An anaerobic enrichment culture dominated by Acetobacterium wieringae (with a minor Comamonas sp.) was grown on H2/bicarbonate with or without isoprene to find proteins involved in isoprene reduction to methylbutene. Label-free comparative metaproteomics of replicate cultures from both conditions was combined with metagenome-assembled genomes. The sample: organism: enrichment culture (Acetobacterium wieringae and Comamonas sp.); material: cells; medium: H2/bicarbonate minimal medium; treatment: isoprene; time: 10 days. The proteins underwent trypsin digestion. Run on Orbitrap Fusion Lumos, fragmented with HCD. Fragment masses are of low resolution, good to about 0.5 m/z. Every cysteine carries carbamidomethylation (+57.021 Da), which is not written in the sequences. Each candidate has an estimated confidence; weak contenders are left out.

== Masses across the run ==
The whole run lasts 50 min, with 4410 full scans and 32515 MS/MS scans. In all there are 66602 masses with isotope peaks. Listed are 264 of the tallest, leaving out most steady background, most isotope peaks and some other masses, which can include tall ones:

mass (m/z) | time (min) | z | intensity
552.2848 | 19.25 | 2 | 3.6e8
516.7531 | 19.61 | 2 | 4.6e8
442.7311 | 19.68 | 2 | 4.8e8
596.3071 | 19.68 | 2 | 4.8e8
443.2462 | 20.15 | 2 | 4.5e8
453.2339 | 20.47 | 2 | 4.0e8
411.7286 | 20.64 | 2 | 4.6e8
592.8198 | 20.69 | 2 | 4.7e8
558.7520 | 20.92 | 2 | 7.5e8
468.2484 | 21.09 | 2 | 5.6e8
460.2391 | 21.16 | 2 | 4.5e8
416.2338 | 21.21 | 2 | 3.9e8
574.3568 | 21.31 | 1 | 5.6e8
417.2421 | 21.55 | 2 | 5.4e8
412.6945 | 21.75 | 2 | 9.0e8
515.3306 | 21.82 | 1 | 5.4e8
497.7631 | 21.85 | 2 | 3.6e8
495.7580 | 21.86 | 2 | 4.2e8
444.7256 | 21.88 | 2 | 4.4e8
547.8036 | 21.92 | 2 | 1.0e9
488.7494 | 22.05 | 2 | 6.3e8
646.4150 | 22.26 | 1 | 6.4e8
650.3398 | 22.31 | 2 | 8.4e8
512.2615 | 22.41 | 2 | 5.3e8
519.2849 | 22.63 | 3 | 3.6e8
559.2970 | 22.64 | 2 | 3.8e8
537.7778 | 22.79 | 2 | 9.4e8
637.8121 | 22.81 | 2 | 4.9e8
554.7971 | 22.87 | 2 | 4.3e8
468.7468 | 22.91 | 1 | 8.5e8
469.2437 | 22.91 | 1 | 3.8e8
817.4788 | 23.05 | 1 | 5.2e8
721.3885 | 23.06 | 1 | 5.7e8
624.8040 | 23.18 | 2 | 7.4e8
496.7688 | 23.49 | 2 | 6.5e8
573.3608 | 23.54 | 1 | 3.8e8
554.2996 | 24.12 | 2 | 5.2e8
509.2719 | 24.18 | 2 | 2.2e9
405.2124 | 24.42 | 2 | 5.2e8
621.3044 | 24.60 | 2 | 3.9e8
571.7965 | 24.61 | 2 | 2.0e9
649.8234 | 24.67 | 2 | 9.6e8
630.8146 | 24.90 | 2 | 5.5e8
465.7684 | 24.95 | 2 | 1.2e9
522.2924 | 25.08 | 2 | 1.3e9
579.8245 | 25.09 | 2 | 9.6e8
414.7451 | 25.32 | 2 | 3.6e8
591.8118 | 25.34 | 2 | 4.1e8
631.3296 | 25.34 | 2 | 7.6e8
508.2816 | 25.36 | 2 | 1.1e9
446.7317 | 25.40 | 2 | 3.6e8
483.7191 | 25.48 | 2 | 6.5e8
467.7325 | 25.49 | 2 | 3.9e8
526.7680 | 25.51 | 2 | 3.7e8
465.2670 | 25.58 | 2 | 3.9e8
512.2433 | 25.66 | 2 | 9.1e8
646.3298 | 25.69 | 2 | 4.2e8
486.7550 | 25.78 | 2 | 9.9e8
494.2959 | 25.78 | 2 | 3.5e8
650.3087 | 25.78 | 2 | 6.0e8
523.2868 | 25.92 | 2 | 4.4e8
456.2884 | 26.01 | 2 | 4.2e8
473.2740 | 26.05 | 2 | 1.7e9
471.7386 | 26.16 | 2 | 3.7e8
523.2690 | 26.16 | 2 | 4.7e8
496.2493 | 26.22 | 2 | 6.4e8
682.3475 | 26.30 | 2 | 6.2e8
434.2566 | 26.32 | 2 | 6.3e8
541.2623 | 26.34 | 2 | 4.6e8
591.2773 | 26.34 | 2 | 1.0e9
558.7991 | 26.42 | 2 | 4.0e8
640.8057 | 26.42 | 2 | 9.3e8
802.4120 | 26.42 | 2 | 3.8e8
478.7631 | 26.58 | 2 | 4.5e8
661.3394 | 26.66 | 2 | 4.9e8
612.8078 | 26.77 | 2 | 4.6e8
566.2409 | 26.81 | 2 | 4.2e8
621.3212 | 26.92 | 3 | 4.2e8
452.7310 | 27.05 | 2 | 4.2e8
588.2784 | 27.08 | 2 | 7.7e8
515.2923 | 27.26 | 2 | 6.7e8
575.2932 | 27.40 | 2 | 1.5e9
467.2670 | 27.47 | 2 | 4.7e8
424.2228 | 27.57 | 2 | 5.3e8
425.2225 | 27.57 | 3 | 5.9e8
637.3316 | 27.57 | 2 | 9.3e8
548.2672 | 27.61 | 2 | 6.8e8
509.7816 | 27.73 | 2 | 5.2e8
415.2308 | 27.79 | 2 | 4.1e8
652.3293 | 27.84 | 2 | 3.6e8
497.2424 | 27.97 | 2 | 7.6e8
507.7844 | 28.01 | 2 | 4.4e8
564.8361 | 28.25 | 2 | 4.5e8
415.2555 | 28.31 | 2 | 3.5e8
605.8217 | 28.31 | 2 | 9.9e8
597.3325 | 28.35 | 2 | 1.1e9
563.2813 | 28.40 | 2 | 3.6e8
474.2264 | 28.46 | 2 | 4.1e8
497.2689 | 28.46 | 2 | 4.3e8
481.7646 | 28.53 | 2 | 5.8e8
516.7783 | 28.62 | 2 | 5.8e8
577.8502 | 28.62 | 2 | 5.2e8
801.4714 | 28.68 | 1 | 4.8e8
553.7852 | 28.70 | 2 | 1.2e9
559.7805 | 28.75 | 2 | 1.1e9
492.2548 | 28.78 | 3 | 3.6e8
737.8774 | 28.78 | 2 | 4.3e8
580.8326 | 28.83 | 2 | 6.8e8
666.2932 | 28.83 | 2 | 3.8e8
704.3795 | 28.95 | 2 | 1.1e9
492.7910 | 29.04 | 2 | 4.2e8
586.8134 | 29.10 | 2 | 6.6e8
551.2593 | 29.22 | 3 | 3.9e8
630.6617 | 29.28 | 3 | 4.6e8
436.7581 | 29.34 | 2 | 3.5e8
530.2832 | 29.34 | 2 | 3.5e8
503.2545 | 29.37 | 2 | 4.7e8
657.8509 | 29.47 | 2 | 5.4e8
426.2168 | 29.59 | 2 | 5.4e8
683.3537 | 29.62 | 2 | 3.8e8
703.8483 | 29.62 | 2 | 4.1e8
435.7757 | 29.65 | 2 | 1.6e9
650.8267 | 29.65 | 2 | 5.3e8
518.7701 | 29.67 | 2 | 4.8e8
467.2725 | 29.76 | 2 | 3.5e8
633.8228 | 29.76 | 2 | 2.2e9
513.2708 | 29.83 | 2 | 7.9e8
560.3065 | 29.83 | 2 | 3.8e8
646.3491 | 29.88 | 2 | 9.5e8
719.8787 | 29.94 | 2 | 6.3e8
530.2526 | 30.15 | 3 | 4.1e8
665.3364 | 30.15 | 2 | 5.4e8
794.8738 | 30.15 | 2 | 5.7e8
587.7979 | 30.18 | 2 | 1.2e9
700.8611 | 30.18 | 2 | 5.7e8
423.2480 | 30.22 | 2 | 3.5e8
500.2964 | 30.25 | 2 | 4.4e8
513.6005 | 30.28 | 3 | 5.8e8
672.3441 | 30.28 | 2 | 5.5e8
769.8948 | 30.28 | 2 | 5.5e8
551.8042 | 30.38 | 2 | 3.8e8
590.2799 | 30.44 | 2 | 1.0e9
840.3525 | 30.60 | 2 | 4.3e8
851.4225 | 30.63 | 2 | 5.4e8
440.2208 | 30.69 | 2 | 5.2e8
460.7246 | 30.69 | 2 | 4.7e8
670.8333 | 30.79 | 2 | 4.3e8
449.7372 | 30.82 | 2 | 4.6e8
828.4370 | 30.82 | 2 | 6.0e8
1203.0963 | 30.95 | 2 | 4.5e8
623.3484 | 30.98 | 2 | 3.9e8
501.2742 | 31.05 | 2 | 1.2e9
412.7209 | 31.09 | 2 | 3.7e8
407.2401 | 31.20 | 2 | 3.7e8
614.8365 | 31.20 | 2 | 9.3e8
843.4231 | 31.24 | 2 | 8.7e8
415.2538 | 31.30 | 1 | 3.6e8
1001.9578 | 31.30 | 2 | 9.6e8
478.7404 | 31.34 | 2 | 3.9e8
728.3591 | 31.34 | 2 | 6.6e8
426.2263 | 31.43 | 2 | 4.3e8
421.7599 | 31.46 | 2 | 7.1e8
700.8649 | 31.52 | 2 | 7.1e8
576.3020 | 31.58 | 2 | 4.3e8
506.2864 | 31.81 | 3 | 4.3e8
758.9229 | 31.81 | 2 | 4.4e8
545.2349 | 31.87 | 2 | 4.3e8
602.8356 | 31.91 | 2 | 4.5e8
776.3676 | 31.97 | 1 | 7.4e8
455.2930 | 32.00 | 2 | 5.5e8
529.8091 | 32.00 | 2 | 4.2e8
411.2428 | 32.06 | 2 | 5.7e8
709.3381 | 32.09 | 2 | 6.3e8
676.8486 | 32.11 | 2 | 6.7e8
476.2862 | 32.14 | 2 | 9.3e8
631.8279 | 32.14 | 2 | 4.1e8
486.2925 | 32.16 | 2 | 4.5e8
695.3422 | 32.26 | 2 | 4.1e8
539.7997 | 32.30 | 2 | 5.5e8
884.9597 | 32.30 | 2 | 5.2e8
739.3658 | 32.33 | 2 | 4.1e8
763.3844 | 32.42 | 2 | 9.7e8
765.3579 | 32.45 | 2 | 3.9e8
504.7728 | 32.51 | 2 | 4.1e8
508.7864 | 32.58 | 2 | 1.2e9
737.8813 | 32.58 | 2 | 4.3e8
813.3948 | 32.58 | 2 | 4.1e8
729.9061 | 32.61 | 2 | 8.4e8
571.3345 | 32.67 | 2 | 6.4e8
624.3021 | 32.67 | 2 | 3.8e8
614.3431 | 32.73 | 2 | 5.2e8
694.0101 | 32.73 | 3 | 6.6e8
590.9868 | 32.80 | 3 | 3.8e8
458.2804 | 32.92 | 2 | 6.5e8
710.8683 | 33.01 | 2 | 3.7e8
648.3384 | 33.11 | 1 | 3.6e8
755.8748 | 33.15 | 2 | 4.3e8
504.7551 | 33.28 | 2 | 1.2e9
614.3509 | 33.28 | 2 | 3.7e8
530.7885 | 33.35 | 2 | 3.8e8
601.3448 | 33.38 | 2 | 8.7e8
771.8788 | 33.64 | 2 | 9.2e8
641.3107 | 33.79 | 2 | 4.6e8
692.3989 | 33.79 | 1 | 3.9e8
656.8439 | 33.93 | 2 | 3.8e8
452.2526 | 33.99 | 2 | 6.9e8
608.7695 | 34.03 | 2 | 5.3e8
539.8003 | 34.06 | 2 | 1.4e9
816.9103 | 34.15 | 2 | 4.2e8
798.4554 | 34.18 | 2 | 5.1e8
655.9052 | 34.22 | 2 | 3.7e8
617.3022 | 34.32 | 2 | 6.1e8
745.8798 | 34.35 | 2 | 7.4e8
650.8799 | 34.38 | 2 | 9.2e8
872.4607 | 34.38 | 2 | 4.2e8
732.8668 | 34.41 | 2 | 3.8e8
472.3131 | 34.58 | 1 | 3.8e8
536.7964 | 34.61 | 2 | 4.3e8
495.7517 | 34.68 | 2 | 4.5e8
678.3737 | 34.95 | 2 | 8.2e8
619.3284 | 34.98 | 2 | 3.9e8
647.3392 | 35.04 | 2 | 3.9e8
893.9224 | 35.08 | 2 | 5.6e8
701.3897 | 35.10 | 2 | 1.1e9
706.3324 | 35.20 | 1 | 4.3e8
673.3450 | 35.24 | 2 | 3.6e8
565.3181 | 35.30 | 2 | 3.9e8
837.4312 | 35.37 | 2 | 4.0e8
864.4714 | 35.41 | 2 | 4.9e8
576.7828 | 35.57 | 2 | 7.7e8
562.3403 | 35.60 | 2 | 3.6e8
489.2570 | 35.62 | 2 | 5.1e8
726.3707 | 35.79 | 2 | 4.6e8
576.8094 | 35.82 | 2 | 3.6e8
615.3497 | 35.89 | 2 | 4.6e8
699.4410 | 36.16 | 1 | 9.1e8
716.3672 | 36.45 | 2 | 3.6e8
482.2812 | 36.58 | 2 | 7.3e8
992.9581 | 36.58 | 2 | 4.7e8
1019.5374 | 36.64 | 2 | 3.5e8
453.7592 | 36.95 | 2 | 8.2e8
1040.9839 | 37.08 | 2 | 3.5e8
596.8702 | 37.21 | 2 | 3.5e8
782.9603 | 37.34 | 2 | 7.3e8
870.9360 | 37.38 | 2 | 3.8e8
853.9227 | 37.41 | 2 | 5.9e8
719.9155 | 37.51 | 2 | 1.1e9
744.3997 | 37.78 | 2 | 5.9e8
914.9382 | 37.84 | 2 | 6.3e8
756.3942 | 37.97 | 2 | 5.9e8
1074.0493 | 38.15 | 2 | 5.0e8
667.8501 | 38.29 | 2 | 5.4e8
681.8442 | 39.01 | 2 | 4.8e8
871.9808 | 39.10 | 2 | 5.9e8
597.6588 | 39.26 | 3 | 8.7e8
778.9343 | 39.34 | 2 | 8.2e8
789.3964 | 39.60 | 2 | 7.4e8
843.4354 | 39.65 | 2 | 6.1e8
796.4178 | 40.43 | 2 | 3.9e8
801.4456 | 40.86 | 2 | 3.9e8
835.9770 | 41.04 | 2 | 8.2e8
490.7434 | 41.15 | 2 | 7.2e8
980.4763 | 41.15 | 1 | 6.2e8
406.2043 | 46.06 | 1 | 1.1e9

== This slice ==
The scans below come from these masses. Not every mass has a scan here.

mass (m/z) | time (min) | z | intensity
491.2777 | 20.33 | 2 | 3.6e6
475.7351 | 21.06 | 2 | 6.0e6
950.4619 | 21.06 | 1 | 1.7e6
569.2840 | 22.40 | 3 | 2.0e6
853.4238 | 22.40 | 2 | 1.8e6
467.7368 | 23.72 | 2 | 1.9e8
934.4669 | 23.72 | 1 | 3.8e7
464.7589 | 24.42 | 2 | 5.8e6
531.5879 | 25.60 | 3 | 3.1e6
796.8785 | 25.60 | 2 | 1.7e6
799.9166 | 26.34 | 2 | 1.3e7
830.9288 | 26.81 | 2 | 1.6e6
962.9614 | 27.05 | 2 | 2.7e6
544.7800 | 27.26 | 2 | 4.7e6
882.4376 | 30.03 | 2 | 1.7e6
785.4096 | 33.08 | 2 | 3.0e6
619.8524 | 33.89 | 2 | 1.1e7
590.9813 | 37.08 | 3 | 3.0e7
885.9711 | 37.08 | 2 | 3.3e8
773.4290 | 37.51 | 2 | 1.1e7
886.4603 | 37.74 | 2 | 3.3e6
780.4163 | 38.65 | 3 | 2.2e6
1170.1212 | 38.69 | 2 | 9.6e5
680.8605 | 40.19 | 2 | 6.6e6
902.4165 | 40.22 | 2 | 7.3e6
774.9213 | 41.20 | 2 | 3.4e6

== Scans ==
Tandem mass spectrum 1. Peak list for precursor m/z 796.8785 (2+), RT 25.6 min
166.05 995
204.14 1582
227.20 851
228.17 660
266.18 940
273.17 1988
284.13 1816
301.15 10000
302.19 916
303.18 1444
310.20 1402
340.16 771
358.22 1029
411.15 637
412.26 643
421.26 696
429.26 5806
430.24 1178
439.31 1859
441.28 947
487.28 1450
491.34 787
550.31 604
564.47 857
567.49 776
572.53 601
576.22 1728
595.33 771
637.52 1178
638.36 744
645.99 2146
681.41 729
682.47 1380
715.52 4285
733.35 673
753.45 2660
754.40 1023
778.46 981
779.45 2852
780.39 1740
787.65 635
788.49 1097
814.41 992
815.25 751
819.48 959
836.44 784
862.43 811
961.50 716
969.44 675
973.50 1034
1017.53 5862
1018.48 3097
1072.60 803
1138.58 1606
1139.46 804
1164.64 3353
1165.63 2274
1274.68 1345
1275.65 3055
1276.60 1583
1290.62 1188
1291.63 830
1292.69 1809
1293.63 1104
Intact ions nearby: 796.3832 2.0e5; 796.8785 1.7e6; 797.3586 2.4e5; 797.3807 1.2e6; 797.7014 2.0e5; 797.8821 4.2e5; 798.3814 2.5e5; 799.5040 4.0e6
Interpreted peaks:
301.15  b2
1017.53  y9
429.26  b3
715.52  y12^2
1164.64  y10
1018.48  y9 M+1
1275.65  y11-NH3
1165.63  y10 M+1
645.99  b10^2
273.17  a2
284.13  b2-NH3
1292.69  y11
576.22  b4
1276.60  y11-NH3 M+1
204.14  y2
303.18  y3
682.47  y6
1274.68  y11-H2O
1290.62  b10
430.24  b3 M+1
1293.63  y11 M+1
819.48  y7
1291.63  b10 M+1
595.33  y5
412.26  b3-NH3
411.15  b3-H2O
Possible peptides:
* YHQFPTHSYEVGK (99%)

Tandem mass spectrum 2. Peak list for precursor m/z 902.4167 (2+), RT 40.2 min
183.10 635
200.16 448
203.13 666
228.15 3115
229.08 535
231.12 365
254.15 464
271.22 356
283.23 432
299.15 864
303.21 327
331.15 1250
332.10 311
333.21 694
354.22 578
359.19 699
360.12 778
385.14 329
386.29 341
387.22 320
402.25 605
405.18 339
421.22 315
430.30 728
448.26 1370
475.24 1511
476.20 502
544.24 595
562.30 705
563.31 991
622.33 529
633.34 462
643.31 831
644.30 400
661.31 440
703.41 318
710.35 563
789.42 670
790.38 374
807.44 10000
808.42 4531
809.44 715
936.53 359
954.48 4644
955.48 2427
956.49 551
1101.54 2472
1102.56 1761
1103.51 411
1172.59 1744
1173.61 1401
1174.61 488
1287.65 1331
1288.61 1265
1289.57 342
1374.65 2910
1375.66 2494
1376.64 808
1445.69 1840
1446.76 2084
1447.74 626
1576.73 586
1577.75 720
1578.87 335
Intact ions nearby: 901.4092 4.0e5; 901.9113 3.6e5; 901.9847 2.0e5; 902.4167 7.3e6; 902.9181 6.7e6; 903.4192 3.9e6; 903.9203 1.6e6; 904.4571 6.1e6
Interpreted peaks:
807.44  y7
954.48  y8
808.42  y7 M+1
228.15  b3
1374.65  y12
1375.66  y12 M+1
1101.54  y9
955.48  y8 M+1
1446.76  y13 M+1
1445.69  y13
1102.56  y9 M+1
1172.59  y10
1173.61  y10 M+1
448.26  y4
1287.65  y11
1288.61  y11 M+1
331.15  a4
563.31  y5
359.19  b4
333.21  y3
789.42  y7-H2O
402.25  a5
1576.73  y14
710.35  y6
200.16  a3
936.53  y8-H2O
703.41  b8
Possible peptides:
* GAVMASDAFFPFDDSVK (99%)

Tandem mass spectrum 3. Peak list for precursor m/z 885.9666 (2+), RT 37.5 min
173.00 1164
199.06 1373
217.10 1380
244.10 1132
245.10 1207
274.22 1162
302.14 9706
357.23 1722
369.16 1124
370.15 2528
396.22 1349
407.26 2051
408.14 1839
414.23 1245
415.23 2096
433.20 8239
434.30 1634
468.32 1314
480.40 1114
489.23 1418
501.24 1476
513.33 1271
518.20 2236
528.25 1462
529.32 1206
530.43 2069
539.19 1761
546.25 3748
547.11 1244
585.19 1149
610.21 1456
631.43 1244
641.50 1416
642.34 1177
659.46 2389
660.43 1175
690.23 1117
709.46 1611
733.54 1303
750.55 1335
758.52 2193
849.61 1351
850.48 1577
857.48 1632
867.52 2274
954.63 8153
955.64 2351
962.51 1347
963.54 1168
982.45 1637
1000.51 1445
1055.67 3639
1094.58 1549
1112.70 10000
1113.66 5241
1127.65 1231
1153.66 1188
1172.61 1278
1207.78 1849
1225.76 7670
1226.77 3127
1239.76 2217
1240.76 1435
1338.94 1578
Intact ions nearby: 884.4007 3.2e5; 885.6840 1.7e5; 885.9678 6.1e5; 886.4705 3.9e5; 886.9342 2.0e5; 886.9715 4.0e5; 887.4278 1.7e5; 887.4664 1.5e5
Interpreted peaks:
1112.70  y11
302.14  b3
433.20  b4
954.63  y9
1225.76  y12
1113.66  y11 M+1
546.25  b5
1055.67  y10
1226.77  y12 M+1
659.46  y6 or b6
955.64  y9 M+1
518.20  a5
758.52  y7
415.23  b4-H2O
530.43  y5
1207.78  y12-H2O
434.30  b4 M+1
857.48  y8
1338.94  y13
1094.58  b11-H2O
528.25  b5-H2O
641.50  y6-H2O or b6-H2O
513.33  y5-NH3
547.11  b5 M+1
631.43  a6
173.00  b2
274.22  a3
Possible peptides:
* DGEMIIGTPVVENAVVK (99%)

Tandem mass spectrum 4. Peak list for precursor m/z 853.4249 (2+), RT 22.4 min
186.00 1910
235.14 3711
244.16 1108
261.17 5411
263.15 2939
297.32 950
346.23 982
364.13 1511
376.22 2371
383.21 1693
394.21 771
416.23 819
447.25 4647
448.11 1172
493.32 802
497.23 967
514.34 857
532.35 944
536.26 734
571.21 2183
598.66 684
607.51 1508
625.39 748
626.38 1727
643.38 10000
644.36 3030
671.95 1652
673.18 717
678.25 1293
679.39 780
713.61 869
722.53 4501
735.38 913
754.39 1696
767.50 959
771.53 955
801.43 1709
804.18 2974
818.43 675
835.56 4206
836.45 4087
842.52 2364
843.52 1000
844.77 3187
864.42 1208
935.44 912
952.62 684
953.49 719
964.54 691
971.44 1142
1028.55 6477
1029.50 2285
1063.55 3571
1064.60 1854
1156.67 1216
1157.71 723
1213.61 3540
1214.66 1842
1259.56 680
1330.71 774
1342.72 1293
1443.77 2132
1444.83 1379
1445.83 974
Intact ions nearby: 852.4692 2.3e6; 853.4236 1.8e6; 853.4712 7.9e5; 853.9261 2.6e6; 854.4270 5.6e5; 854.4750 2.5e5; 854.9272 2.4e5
Interpreted peaks:
643.38  y6
1028.55  y10
261.17  y2
447.25  y4
722.53  y14^2
235.14  a2
1063.55  b10
1213.61  y12
844.77  parent-H2O^2
644.36  y6 M+1
804.18  y15^2
263.15  b2
376.22  y3
842.52  y8
1029.50  y10 M+1
1443.77  y14
1064.60  b10 M+1
1214.66  y12 M+1
626.38  y6-NH3
754.39  y7-NH3
671.95  y13^2
364.13  b3
607.51  y12^2
1444.83  y14 M+1
678.25  b6
1342.72  y13
1156.67  y11
864.42  b8
448.11  y4 M+1
971.44  y9
244.16  y2-NH3
843.52  y8 M+1
346.23  b3-H2O
771.53  y7
532.35  b5-H2O or b10^2
735.38  b7
935.44  b9
493.32  b4
1330.71  b13
625.39  y6-H2O
1157.71  y11 M+1
953.49  y9-H2O
1259.56  b12
Possible peptides:
* VYTEGKGEAQPVADNK (99%)

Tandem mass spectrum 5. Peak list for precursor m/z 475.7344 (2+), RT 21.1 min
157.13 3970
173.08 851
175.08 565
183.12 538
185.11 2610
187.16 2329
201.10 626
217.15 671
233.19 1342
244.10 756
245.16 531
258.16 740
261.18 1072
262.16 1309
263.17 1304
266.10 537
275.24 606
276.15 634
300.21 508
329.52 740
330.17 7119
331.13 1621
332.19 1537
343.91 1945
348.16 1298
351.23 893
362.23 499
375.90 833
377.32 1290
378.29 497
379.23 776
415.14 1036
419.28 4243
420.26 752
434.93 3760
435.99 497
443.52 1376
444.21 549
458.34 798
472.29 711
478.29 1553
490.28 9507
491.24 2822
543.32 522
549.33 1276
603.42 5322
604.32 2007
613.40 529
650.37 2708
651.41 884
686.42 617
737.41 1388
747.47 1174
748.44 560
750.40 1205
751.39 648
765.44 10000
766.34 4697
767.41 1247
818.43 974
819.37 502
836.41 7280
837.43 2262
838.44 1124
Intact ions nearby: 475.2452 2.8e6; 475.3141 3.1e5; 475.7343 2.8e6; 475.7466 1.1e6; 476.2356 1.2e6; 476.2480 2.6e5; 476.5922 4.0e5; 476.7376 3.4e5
Interpreted peaks:
490.28  y6
330.17  b3-H2O
603.42  y7
419.28  y5
491.24  y6 M+1
604.32  y7 M+1
332.19  y4
348.16  b3
750.40  y8
173.08  a2
375.90  y8^2
420.26  y5 M+1
258.16  y3-NH3
472.29  y6-H2O
751.39  y8 M+1
201.10  b2
275.24  y3
444.21  b4-NH3
183.12  b2-H2O
Possible peptides:
* EAM(ox)IASGGAK (99%)

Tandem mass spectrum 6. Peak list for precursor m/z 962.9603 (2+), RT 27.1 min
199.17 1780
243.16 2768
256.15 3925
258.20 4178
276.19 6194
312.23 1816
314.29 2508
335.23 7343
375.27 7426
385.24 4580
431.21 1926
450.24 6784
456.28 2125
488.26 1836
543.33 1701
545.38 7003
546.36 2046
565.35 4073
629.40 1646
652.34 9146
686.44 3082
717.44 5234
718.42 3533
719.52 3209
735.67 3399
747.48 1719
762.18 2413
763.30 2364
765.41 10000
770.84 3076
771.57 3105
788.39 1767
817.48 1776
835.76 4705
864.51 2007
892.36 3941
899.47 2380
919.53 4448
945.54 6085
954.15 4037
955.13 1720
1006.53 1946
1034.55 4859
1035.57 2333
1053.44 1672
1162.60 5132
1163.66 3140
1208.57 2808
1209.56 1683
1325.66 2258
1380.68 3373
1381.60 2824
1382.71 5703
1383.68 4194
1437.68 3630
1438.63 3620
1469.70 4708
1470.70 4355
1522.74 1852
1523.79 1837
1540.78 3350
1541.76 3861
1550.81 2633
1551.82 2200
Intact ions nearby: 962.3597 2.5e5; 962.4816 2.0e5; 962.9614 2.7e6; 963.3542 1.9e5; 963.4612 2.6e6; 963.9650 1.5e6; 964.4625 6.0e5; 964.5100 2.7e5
Interpreted peaks:
375.27  y3
545.38  y5
276.19  y2
1382.71  y13
717.44  y7
1162.60  y11
1034.55  y10
1469.70  y14
835.76  y16^2
385.24  b4
919.53  y9
1470.70  y14 M+1
1383.68  y13 M+1
954.15  parent-H2O^2
256.15  b3
1541.76  y15 M+1
1437.68  b15
1438.63  b15 M+1
735.67  y14^2
1380.68  b14
1540.78  y15
1163.66  y11 M+1
770.84  y15^2
1381.60  b14 M+1
1208.57  b12
1550.81  b16
1035.57  y10 M+1
1325.66  y12
1551.82  b16 M+1
456.28  b5
546.36  y5 M+1
1006.53  b10
1522.74  y15-H2O or a16
488.26  y4
543.33  b6
1209.56  b12 M+1
Possible peptides:
* AALEASGYKDSDGDGIVEK (99%)

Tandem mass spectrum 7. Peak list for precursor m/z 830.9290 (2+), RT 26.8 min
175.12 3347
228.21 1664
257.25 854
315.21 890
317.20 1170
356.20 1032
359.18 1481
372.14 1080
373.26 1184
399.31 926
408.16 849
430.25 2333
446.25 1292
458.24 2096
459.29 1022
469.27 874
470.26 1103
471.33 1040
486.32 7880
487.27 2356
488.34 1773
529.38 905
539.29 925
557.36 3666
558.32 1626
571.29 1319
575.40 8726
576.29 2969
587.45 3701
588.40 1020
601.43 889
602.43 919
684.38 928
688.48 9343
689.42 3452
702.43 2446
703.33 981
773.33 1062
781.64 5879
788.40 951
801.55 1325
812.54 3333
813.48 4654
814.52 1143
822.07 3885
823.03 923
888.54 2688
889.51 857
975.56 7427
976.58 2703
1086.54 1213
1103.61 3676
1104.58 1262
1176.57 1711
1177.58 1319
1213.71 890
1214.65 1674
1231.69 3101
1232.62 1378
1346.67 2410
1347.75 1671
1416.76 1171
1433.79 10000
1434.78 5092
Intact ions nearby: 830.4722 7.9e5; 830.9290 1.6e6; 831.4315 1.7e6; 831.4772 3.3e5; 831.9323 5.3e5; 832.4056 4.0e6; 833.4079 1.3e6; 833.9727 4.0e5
Interpreted peaks:
1433.79  y13
975.56  y9
781.64  y14^2
1434.78  y13 M+1
822.07  parent-H2O^2
587.45  y5
1103.61  y10
175.12  y1
1231.69  y11
976.58  y9 M+1
888.54  y8
702.43  y6
1346.67  y12
430.25  b4
488.34  y4
1214.65  y11-NH3
1347.75  y12 M+1
228.21  b2
558.32  b5
359.18  y3
1232.62  y11 M+1
801.55  y7
1104.58  y10 M+1
470.26  y4-H2O
773.33  b7
588.40  y5 M+1
703.33  y6 M+1
684.38  y6-H2O
315.21  b3
889.51  y8 M+1
Possible peptides:
* VKSDQQSSVDVEAIR (99%)

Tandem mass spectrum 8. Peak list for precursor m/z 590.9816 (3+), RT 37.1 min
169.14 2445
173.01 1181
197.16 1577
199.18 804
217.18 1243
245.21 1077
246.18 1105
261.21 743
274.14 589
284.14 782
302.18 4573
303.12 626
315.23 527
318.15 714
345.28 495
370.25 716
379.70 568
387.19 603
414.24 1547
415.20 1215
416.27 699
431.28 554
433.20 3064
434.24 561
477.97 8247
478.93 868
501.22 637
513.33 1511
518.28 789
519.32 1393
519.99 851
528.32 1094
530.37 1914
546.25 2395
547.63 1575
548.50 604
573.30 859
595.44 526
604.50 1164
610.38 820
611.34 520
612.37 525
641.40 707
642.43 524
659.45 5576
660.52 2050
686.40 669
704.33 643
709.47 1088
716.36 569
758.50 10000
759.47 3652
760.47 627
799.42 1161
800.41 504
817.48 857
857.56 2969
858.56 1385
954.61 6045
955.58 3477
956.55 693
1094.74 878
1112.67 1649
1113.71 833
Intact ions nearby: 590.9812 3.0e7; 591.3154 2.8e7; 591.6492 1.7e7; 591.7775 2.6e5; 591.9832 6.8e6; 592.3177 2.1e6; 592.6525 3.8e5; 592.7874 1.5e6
The same neutral mass as scan 3, at another charge and at about the same time. Recurring here: that scan's b2, b3, b4, b5, y5, y7, y8 and y9.
Interpreted peaks:
758.50  y7
477.97  y9^2
954.61  y9
659.45  y6
302.18  b3
759.47  y7 M+1
955.58  y9 M+1
433.20  b4
857.56  y8
546.25  b5
660.52  y6 M+1
530.37  y5
1112.67  y11 or b11
513.33  y5-NH3
519.32  y10-H2O^2
858.56  y8 M+1
217.18  b4^2
173.01  b2
604.50  y12-H2O^2
799.42  b8-H2O
246.18  y2
528.32  y10^2 or b5-H2O
817.48  b8
518.28  a5
284.14  b3-H2O
274.14  a3
716.36  b7
379.70  y7^2
434.24  b4 M+1
612.37  b12-H2O^2
800.41  b8-H2O M+1
345.28  y3
Possible peptides:
* DGEMIIGTPVVENAVVK (99%)

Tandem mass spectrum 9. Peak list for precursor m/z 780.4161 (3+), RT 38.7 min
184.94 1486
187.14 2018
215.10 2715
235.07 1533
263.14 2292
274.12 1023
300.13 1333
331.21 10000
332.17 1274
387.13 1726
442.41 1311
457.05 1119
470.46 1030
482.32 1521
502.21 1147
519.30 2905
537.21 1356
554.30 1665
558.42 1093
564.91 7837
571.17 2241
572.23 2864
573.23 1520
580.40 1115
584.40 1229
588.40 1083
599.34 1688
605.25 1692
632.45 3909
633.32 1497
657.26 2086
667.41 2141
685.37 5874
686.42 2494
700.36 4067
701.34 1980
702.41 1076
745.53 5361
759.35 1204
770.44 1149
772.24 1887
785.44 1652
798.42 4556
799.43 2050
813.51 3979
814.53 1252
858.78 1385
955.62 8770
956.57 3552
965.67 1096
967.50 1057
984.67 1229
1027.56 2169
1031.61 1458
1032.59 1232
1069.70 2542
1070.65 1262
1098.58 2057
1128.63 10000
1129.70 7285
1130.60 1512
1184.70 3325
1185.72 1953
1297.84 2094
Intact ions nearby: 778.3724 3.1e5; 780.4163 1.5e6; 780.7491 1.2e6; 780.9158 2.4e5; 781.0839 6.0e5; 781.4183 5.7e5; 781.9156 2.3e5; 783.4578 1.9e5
Interpreted peaks:
331.21  y3
1128.63  y11
564.91  y11^2
1129.70  y11 M+1
685.37  y6
700.36  b6
813.51  b7
215.10  b2
686.42  y6 M+1
571.17  b5
1027.56  b9
667.41  y6-H2O
1098.58  b10
187.14  a2
701.34  b6 M+1
554.30  b5-NH3
785.44  a7
1031.61  y10
442.41  b4
814.53  b7 M+1
Possible peptides:
* TLVQEEIVDAIPSDSGQLIPSK (99%)

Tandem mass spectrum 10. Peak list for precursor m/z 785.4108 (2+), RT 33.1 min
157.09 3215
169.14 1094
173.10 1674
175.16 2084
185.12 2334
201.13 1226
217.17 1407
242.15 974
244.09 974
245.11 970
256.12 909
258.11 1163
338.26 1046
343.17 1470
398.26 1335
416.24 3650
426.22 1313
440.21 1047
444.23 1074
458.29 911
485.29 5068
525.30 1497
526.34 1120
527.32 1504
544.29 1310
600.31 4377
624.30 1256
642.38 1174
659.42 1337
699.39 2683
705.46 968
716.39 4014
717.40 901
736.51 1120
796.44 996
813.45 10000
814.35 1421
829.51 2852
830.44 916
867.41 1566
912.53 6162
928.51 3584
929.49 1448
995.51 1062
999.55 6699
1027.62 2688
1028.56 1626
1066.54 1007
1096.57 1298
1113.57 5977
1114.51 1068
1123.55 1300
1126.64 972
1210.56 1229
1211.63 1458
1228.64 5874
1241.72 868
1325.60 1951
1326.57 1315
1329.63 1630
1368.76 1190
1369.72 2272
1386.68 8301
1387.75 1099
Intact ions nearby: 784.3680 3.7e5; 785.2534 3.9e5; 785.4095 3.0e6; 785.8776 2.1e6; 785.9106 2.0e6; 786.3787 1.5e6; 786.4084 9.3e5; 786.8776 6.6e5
Interpreted peaks:
716.39  y7
416.24  y4
928.51  y9
829.51  y8
1027.62  y10
699.39  y7-NH3
1369.72  y14
173.10  a2
1028.56  y10 M+1
527.32  y5-NH3
525.30  b6-H2O
929.49  y9 M+1
659.42  y6
398.26  y4-H2O
426.22  b5-H2O
544.29  y5
624.30  b7-H2O
201.13  b2
642.38  b7
258.11  b3
444.23  b5
1126.64  y11
830.44  y8 M+1
717.40  y7 M+1
1241.72  y12
Possible peptides:
* SLGADVVVIGDQPDGK (99%)

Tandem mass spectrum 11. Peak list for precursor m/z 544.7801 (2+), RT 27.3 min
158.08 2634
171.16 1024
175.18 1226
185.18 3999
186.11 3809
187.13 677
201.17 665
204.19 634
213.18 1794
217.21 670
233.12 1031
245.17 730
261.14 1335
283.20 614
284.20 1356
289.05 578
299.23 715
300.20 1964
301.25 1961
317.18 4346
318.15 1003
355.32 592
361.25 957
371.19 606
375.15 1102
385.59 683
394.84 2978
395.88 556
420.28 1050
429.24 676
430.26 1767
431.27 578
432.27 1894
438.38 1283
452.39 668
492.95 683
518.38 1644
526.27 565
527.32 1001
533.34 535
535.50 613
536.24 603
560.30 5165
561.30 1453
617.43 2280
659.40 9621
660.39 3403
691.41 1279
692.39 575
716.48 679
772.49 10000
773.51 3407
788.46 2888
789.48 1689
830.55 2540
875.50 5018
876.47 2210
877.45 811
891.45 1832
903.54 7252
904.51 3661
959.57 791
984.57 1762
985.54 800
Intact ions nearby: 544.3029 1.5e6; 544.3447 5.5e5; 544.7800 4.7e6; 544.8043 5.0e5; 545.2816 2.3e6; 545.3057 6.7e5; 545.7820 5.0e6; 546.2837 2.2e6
Interpreted peaks:
772.49  y7
659.40  y6
903.54  y8
560.30  y5
317.18  b3
904.51  y8 M+1
773.51  y7 M+1
660.39  y6 M+1
158.08  a2 or y1-NH3
300.20  b3-NH3
432.27  y4
430.26  b4
561.30  y5 M+1
175.18  y1
361.25  y3
299.23  b3-H2O
452.39  y8^2
289.05  a3
431.27  b4 M+1
Possible peptides:
* NAMLVQAGER (99%)

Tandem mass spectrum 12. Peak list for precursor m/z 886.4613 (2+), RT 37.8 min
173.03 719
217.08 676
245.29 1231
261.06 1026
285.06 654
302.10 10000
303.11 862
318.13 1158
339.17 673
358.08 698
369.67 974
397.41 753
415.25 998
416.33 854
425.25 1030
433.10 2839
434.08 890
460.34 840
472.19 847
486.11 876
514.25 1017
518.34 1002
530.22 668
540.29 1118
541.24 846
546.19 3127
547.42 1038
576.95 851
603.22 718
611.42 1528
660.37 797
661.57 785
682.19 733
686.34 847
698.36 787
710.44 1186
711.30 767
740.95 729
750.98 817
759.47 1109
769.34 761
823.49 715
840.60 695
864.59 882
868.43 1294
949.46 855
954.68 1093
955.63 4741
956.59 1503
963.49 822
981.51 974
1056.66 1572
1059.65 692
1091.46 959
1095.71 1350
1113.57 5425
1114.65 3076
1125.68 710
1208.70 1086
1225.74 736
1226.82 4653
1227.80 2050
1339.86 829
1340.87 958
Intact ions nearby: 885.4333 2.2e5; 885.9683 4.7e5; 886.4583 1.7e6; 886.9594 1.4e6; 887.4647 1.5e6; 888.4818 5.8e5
Against scan 8, this peptide measures about 0.99 Da heavier. Recurring here: scan 8's b2, b3, b4 and b5.
Interpreted peaks:
302.10  b3
1113.57  y11
955.63  y9
1226.82  y12
546.19  b5
1114.65  y11 M+1
433.10  b4
1227.80  y12 M+1
1056.66  y10
956.59  y9 M+1
1095.71  y11-H2O
759.47  y7
1208.70  y12-H2O
514.25  y5-NH3
518.34  a5
415.25  b4-H2O
434.08  b4 M+1
1339.86  y13
660.37  y6
698.36  b7-H2O
173.03  b2
840.60  y8-H2O
285.06  b3-NH3
Possible peptides:
* DGEMIIGTPVVEN(deam)AVVK (90%)

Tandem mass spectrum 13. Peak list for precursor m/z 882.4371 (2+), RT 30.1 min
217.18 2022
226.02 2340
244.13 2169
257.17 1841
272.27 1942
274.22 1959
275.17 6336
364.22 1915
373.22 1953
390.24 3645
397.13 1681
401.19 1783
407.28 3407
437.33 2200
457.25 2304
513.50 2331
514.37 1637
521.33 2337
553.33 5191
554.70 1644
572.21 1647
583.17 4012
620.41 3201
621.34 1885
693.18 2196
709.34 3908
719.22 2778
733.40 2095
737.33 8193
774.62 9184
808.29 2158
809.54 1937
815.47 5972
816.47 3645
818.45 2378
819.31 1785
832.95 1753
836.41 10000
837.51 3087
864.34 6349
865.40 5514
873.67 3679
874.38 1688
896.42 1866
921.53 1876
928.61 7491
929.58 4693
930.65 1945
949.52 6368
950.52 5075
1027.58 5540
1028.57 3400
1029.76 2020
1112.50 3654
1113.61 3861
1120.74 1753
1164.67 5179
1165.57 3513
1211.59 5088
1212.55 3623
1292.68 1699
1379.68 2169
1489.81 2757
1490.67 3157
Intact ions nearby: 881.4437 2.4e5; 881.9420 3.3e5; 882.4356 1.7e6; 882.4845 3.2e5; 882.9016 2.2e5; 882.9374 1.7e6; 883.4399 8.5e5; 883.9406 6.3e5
Interpreted peaks:
836.41  b7
774.62  y12^2
737.33  b6
928.61  y7
949.52  b8
275.17  y2
815.47  y6
1027.58  y8
553.33  y4
1164.67  y9
1211.59  b10
929.58  y7 M+1
583.17  y9^2
709.34  a6
873.67  parent-H2O^2
1112.50  b9
390.24  y3
816.47  y6 M+1
1212.55  b10 M+1
1165.57  y9 M+1
1028.57  y8 M+1
1490.67  b12 M+1
837.51  b7 M+1
719.22  b6-H2O
1489.81  b12
818.45  b7-H2O
437.33  b4
693.18  y11^2
217.18  b2
373.22  y3-NH3
257.17  y2-H2O
572.21  a5
Possible peptides:
* TDYGYHVIYVYDKK (99%)

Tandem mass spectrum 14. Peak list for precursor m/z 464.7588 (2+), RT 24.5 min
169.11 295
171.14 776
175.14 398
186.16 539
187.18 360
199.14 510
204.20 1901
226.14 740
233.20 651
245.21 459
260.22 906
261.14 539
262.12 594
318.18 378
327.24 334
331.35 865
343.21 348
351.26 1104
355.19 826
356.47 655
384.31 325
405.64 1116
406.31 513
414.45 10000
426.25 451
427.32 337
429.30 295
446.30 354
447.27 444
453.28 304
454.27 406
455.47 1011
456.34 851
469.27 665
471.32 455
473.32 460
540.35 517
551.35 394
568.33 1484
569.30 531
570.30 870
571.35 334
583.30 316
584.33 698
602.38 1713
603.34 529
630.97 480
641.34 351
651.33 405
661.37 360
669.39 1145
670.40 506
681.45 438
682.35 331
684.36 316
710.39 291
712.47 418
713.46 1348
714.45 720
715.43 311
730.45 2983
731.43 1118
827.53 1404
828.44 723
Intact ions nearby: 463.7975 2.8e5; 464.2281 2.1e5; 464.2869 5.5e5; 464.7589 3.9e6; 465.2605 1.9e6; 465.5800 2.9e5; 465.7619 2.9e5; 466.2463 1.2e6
Interpreted peaks:
414.45  y7^2
730.45  y6
602.38  y5
827.53  y7
713.46  y6-NH3
669.39  b6
731.43  y6 M+1
260.22  y2
570.30  b5
171.14  a2
828.44  y7 M+1
714.45  y6-NH3 M+1
603.34  y5 M+1
199.14  b2
670.40  b6 M+1
473.32  y4
712.47  y6-H2O
651.33  b6-H2O
641.34  a6
327.24  b3
571.35  b5 M+1
Possible peptides:
* TPQENVIK (99%)

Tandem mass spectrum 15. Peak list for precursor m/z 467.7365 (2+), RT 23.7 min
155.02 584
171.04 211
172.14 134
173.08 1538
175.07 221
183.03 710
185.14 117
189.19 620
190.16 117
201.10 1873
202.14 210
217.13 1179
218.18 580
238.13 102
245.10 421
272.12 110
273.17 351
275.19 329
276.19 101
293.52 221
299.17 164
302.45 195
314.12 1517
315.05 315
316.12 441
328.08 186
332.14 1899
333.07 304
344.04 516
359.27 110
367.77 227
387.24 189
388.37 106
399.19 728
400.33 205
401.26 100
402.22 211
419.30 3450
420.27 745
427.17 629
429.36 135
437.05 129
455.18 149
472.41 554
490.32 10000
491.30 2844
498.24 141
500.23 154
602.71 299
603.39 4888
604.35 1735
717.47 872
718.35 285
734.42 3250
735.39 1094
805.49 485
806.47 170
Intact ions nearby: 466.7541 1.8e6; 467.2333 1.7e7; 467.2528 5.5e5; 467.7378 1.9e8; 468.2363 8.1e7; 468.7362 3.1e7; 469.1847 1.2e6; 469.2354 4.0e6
Against scan 5, this peptide measures about 16.00 Da lighter. The peaks in common include scan 5's b2, y3, y5, y6 and y7. Shifted by that mass, divided by the ion's charge: scan 5's y8 to 734.42, y8^2 to 367.77.
Interpreted peaks:
490.32  y6
603.39  y7
419.30  y5
734.42  y8
491.30  y6 M+1
332.14  b3 or y4
201.10  b2
604.35  y7 M+1
173.08  a2
314.12  b3-H2O
735.39  y8 M+1
717.47  b8
420.27  y5 M+1
183.03  b2-H2O
427.17  b4-H2O
218.18  y2
805.49  y9
275.19  y3
718.35  b8 M+1
367.77  y8^2
402.22  y5-NH3
806.47  y9 M+1
Possible peptides:
* EAMIASGGAK (99%)

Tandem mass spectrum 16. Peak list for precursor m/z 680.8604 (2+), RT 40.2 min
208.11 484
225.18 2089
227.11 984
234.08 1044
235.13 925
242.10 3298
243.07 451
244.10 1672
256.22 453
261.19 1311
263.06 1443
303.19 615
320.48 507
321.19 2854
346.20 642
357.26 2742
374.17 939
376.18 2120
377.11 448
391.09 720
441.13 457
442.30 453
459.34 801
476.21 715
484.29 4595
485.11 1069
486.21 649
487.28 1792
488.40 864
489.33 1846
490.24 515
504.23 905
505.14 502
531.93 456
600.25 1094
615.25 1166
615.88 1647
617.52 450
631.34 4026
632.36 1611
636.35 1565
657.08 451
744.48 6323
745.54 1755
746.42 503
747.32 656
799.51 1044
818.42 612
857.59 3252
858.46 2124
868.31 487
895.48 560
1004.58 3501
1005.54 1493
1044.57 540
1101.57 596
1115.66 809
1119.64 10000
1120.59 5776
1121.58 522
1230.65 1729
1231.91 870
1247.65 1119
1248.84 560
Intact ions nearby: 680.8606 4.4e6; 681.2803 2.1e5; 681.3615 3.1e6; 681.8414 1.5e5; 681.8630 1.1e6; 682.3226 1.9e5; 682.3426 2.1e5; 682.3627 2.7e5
Interpreted peaks:
1119.64  y9
744.48  y6
1120.59  y9 M+1
484.29  y4
631.34  y5
1004.58  y8
242.10  b2
857.59  y7
321.19  y3
357.26  b3
858.46  y7 M+1
225.18  b2-NH3
487.28  b4-NH3
745.54  y6 M+1
1230.65  y10-NH3
632.36  y5 M+1
1005.54  y8 M+1
1247.65  y10
600.25  b5-NH3
485.11  y4 M+1
234.08  y2
504.23  b4
476.21  a4
303.19  y3-H2O
1101.57  y9-H2O
1248.84  y10 M+1
617.52  b5
Possible peptides:
* LQDFLLFYSSK (99%)

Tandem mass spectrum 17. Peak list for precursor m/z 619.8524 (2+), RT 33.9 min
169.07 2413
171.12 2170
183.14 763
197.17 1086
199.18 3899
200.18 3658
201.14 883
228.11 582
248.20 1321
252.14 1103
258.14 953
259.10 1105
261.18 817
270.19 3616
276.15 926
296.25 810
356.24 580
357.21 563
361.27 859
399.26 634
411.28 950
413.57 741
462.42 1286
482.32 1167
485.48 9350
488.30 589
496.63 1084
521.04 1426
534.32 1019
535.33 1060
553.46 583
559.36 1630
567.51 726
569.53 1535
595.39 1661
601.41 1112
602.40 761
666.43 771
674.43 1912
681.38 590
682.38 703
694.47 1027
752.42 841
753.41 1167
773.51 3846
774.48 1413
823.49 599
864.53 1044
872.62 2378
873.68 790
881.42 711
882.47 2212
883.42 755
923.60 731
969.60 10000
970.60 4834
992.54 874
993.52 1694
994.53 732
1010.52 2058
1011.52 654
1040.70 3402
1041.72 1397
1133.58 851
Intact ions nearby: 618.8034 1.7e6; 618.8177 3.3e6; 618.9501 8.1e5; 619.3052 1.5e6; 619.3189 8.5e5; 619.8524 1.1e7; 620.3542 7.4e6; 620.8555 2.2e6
Interpreted peaks:
969.60  y9
485.48  y9^2
970.60  y9 M+1
199.18  b2
773.51  y7
270.19  b3
1040.70  y10
872.62  y8
171.12  a2
674.43  y6
559.36  y5
569.53  y11^2
521.04  y10^2
774.48  y7 M+1
1041.72  y10 M+1
259.10  y2-NH3
252.14  b3-H2O
864.53  b9
258.14  y2-H2O
276.15  y2
873.68  y8 M+1
488.30  y4
Possible peptides:
* TPAPVVDALVEK (99%)

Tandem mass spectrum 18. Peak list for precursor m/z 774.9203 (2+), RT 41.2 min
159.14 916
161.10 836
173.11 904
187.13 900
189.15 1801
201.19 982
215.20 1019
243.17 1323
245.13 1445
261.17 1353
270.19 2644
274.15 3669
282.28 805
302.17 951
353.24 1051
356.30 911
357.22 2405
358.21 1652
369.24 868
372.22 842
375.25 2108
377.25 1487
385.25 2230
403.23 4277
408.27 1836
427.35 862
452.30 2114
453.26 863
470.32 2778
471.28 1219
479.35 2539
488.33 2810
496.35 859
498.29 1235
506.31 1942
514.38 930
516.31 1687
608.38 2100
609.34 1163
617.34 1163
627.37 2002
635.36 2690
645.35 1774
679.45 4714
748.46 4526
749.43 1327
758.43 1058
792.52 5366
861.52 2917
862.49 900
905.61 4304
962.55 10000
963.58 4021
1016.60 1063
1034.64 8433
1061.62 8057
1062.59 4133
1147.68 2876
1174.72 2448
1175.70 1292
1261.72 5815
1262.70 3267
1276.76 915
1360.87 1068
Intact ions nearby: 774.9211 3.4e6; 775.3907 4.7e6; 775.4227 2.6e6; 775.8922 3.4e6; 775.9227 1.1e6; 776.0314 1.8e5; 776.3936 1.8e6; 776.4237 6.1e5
Interpreted peaks:
962.55  y8
1061.62  y9
1261.72  y11
748.46  y6
1062.59  y9 M+1
963.58  y8 M+1
1262.70  y11 M+1
861.52  y7
488.33  b5
470.32  b5-H2O
635.36  y5
270.19  b3-H2O
1174.72  y10
357.22  b4-H2O
375.25  b4
506.31  y4
189.15  b2
377.25  y3
749.43  y6 M+1
1175.70  y10 M+1
617.34  y5-H2O
1360.87  y12
862.49  y7 M+1
161.10  a2
Possible peptides:
* TSVSLVTILEETEK (99%)

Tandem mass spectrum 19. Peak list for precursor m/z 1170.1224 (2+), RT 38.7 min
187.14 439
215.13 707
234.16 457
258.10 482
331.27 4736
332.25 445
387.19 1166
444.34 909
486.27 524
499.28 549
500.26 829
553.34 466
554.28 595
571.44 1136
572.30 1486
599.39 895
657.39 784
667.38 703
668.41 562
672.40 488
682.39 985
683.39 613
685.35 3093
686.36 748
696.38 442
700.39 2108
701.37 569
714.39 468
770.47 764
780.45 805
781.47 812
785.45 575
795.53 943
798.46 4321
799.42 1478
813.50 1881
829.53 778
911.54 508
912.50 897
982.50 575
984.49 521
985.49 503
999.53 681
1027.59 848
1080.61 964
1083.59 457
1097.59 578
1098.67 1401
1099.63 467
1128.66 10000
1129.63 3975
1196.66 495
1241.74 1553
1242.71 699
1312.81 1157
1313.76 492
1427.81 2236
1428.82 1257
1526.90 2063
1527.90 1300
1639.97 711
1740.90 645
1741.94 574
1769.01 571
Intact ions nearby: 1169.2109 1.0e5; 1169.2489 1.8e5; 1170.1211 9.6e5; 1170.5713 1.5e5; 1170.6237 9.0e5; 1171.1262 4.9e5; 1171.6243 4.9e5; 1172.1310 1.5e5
The same neutral mass as scan 9, in a different charge state and at about the same time. Shared peaks include that scan's b5, b6, b7, b9, b10, y3, y6 and y11.
Interpreted peaks:
1128.66  y11
331.27  y3
1129.63  y11 M+1
685.35  y6
1427.81  y14
700.39  b6
1526.90  y15
813.50  b7
1241.74  y12
1098.67  b10
1527.90  y15 M+1
1428.82  y14 M+1
1312.81  y13
571.44  b5
682.39  b6-H2O
1080.61  b10-H2O
795.53  b7-H2O
444.34  y4
912.50  b8
1027.59  b9
829.53  y8
686.36  y6 M+1
1639.97  y16
215.13  b2
667.38  y6-H2O
1242.71  y12 M+1
999.53  a9
554.28  b5-NH3
785.45  a7
1769.01  y17
701.37  b6 M+1
1313.76  y13 M+1
672.40  a6
714.39  y14^2
1099.63  b10 M+1
553.34  b5-H2O
234.16  y2
187.14  a2
Possible peptides:
* TLVQEEIVDAIPSDSGQLIPSK (98%)

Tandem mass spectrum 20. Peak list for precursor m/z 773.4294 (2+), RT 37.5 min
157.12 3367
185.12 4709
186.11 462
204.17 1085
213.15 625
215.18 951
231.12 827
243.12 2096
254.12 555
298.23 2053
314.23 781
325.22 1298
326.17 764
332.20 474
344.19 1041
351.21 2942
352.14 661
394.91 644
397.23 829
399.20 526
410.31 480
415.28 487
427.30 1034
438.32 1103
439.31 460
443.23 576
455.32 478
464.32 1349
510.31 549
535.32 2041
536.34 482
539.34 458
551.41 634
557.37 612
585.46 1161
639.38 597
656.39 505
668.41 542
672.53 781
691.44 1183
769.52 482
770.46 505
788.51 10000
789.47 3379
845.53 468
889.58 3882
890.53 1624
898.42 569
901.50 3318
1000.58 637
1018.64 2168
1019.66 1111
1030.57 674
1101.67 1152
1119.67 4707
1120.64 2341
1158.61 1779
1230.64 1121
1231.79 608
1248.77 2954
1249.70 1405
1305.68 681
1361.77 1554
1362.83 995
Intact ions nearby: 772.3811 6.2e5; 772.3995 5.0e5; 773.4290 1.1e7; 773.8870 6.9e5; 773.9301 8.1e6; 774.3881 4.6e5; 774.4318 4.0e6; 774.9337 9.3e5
Interpreted peaks:
788.51  y8
185.12  b2
1119.67  y11
889.58  y9
789.47  y8 M+1
157.12  a2
1248.77  y12
351.21  y3
1120.64  y11 M+1
1018.64  y10
298.23  b3
535.32  y5
890.53  y9 M+1
1361.77  y13
1249.70  y12 M+1
464.32  y4
691.44  y7
1101.67  y11-H2O
1230.64  y12-H2O
1019.66  y10 M+1
204.17  y2
427.30  b4
1362.83  y13 M+1
352.14  y3 M+1
394.91  y8^2
1000.58  y10-H2O
551.41  y11-H2O^2
1231.79  y12-H2O M+1
639.38  b6-H2O
510.31  b5-H2O
399.20  a4
770.46  y8-H2O
536.34  y5 M+1
Possible peptides:
* AILETETPGVAIFGK (99%)

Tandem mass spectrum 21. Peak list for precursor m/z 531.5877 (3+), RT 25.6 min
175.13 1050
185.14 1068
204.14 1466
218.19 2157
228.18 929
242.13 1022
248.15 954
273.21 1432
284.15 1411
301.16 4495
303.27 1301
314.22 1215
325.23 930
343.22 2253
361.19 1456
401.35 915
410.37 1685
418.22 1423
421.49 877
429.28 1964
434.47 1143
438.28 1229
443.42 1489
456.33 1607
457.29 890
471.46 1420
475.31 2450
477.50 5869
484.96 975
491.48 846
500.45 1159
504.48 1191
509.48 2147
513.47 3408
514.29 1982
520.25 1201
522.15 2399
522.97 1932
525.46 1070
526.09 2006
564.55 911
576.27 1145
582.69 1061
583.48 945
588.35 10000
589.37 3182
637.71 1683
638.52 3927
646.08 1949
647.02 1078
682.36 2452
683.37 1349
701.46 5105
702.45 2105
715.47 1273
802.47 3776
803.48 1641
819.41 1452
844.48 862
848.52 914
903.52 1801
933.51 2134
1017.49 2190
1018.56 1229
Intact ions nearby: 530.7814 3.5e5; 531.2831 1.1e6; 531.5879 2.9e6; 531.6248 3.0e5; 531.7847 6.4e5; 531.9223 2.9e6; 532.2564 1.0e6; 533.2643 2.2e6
Same neutral mass as scan 1, in a different charge state and at about the same time. Recurring here: that scan's b3, b4, b10^2, y2, y3, y6, y7 and y9.
Interpreted peaks:
477.50  y12^3
301.16  b2
682.36  y6
1017.49  y9
509.48  y9^2
429.28  b3
646.08  b10^2
410.37  y7^2
456.33  b7^2
204.14  y2
819.41  y7
273.21  a2
683.37  y6 M+1
303.27  y3
1018.56  y9 M+1
576.27  b4
Possible peptides:
* YHQFPTHSYEVGK (99%)

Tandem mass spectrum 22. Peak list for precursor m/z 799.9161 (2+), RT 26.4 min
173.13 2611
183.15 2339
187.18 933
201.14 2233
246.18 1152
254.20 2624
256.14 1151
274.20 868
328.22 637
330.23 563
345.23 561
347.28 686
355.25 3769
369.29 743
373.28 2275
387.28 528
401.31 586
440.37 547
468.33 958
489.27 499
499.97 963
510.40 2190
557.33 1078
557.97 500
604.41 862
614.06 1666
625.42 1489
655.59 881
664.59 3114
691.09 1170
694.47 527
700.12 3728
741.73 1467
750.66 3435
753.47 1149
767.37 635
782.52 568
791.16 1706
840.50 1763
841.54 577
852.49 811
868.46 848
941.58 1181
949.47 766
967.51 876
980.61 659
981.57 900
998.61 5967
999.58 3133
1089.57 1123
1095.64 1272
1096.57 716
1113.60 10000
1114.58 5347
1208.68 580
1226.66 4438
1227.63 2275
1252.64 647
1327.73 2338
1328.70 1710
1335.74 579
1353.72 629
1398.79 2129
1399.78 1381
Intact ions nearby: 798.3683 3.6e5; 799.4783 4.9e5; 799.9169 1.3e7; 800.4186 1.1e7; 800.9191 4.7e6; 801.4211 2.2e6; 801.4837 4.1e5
Interpreted peaks:
1113.60  y9
998.61  y8
1114.58  y9 M+1
1226.66  y10
355.25  b3-H2O
999.58  y8 M+1
664.59  y11^2
254.20  b2-H2O
1327.73  y11
373.28  b3
1227.63  y10 M+1
1328.70  y11 M+1
791.16  parent-H2O^2
614.06  y10^2
1095.64  y9-H2O
557.33  y9^2
499.97  y8^2
468.33  b4-H2O
981.57  y8-NH3
655.59  y11-H2O^2
852.49  y7-NH3
980.61  y8-H2O
1208.68  y10-H2O
782.52  y6
345.23  a3
440.37  y3
Possible peptides:
* RDTLDESLTKQHR (35%)
* LSATIGLPDADAEGLR (25%)
* another sequence or form (40%)
The evidence is split between these peptides.

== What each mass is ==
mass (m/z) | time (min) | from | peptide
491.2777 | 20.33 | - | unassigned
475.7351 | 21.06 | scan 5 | EAM(ox)IASGGAK
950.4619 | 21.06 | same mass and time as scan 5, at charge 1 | EAM(ox)IASGGAK
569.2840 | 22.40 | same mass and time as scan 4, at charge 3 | VYTEGKGEAQPVADNK
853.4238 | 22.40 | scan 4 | VYTEGKGEAQPVADNK
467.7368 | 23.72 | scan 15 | EAMIASGGAK
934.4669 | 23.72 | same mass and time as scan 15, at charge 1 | EAMIASGGAK
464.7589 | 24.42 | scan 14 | TPQENVIK
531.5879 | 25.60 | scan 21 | YHQFPTHSYEVGK
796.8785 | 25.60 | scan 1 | YHQFPTHSYEVGK
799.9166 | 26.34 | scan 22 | RDTLDESLTKQHR (only a guess)
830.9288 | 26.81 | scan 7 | VKSDQQSSVDVEAIR
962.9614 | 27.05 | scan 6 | AALEASGYKDSDGDGIVEK
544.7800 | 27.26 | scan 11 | NAMLVQAGER
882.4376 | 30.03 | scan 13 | TDYGYHVIYVYDKK
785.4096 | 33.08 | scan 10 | SLGADVVVIGDQPDGK
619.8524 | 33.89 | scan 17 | TPAPVVDALVEK
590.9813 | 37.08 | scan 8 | DGEMIIGTPVVENAVVK
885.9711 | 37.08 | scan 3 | DGEMIIGTPVVENAVVK
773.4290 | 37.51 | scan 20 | AILETETPGVAIFGK
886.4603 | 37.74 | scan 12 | DGEMIIGTPVVEN(deam)AVVK
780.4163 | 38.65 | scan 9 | TLVQEEIVDAIPSDSGQLIPSK
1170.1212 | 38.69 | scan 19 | TLVQEEIVDAIPSDSGQLIPSK
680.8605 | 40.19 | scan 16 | LQDFLLFYSSK
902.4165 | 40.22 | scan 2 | GAVMASDAFFPFDDSVK
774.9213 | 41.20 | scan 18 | TSVSLVTILEETEK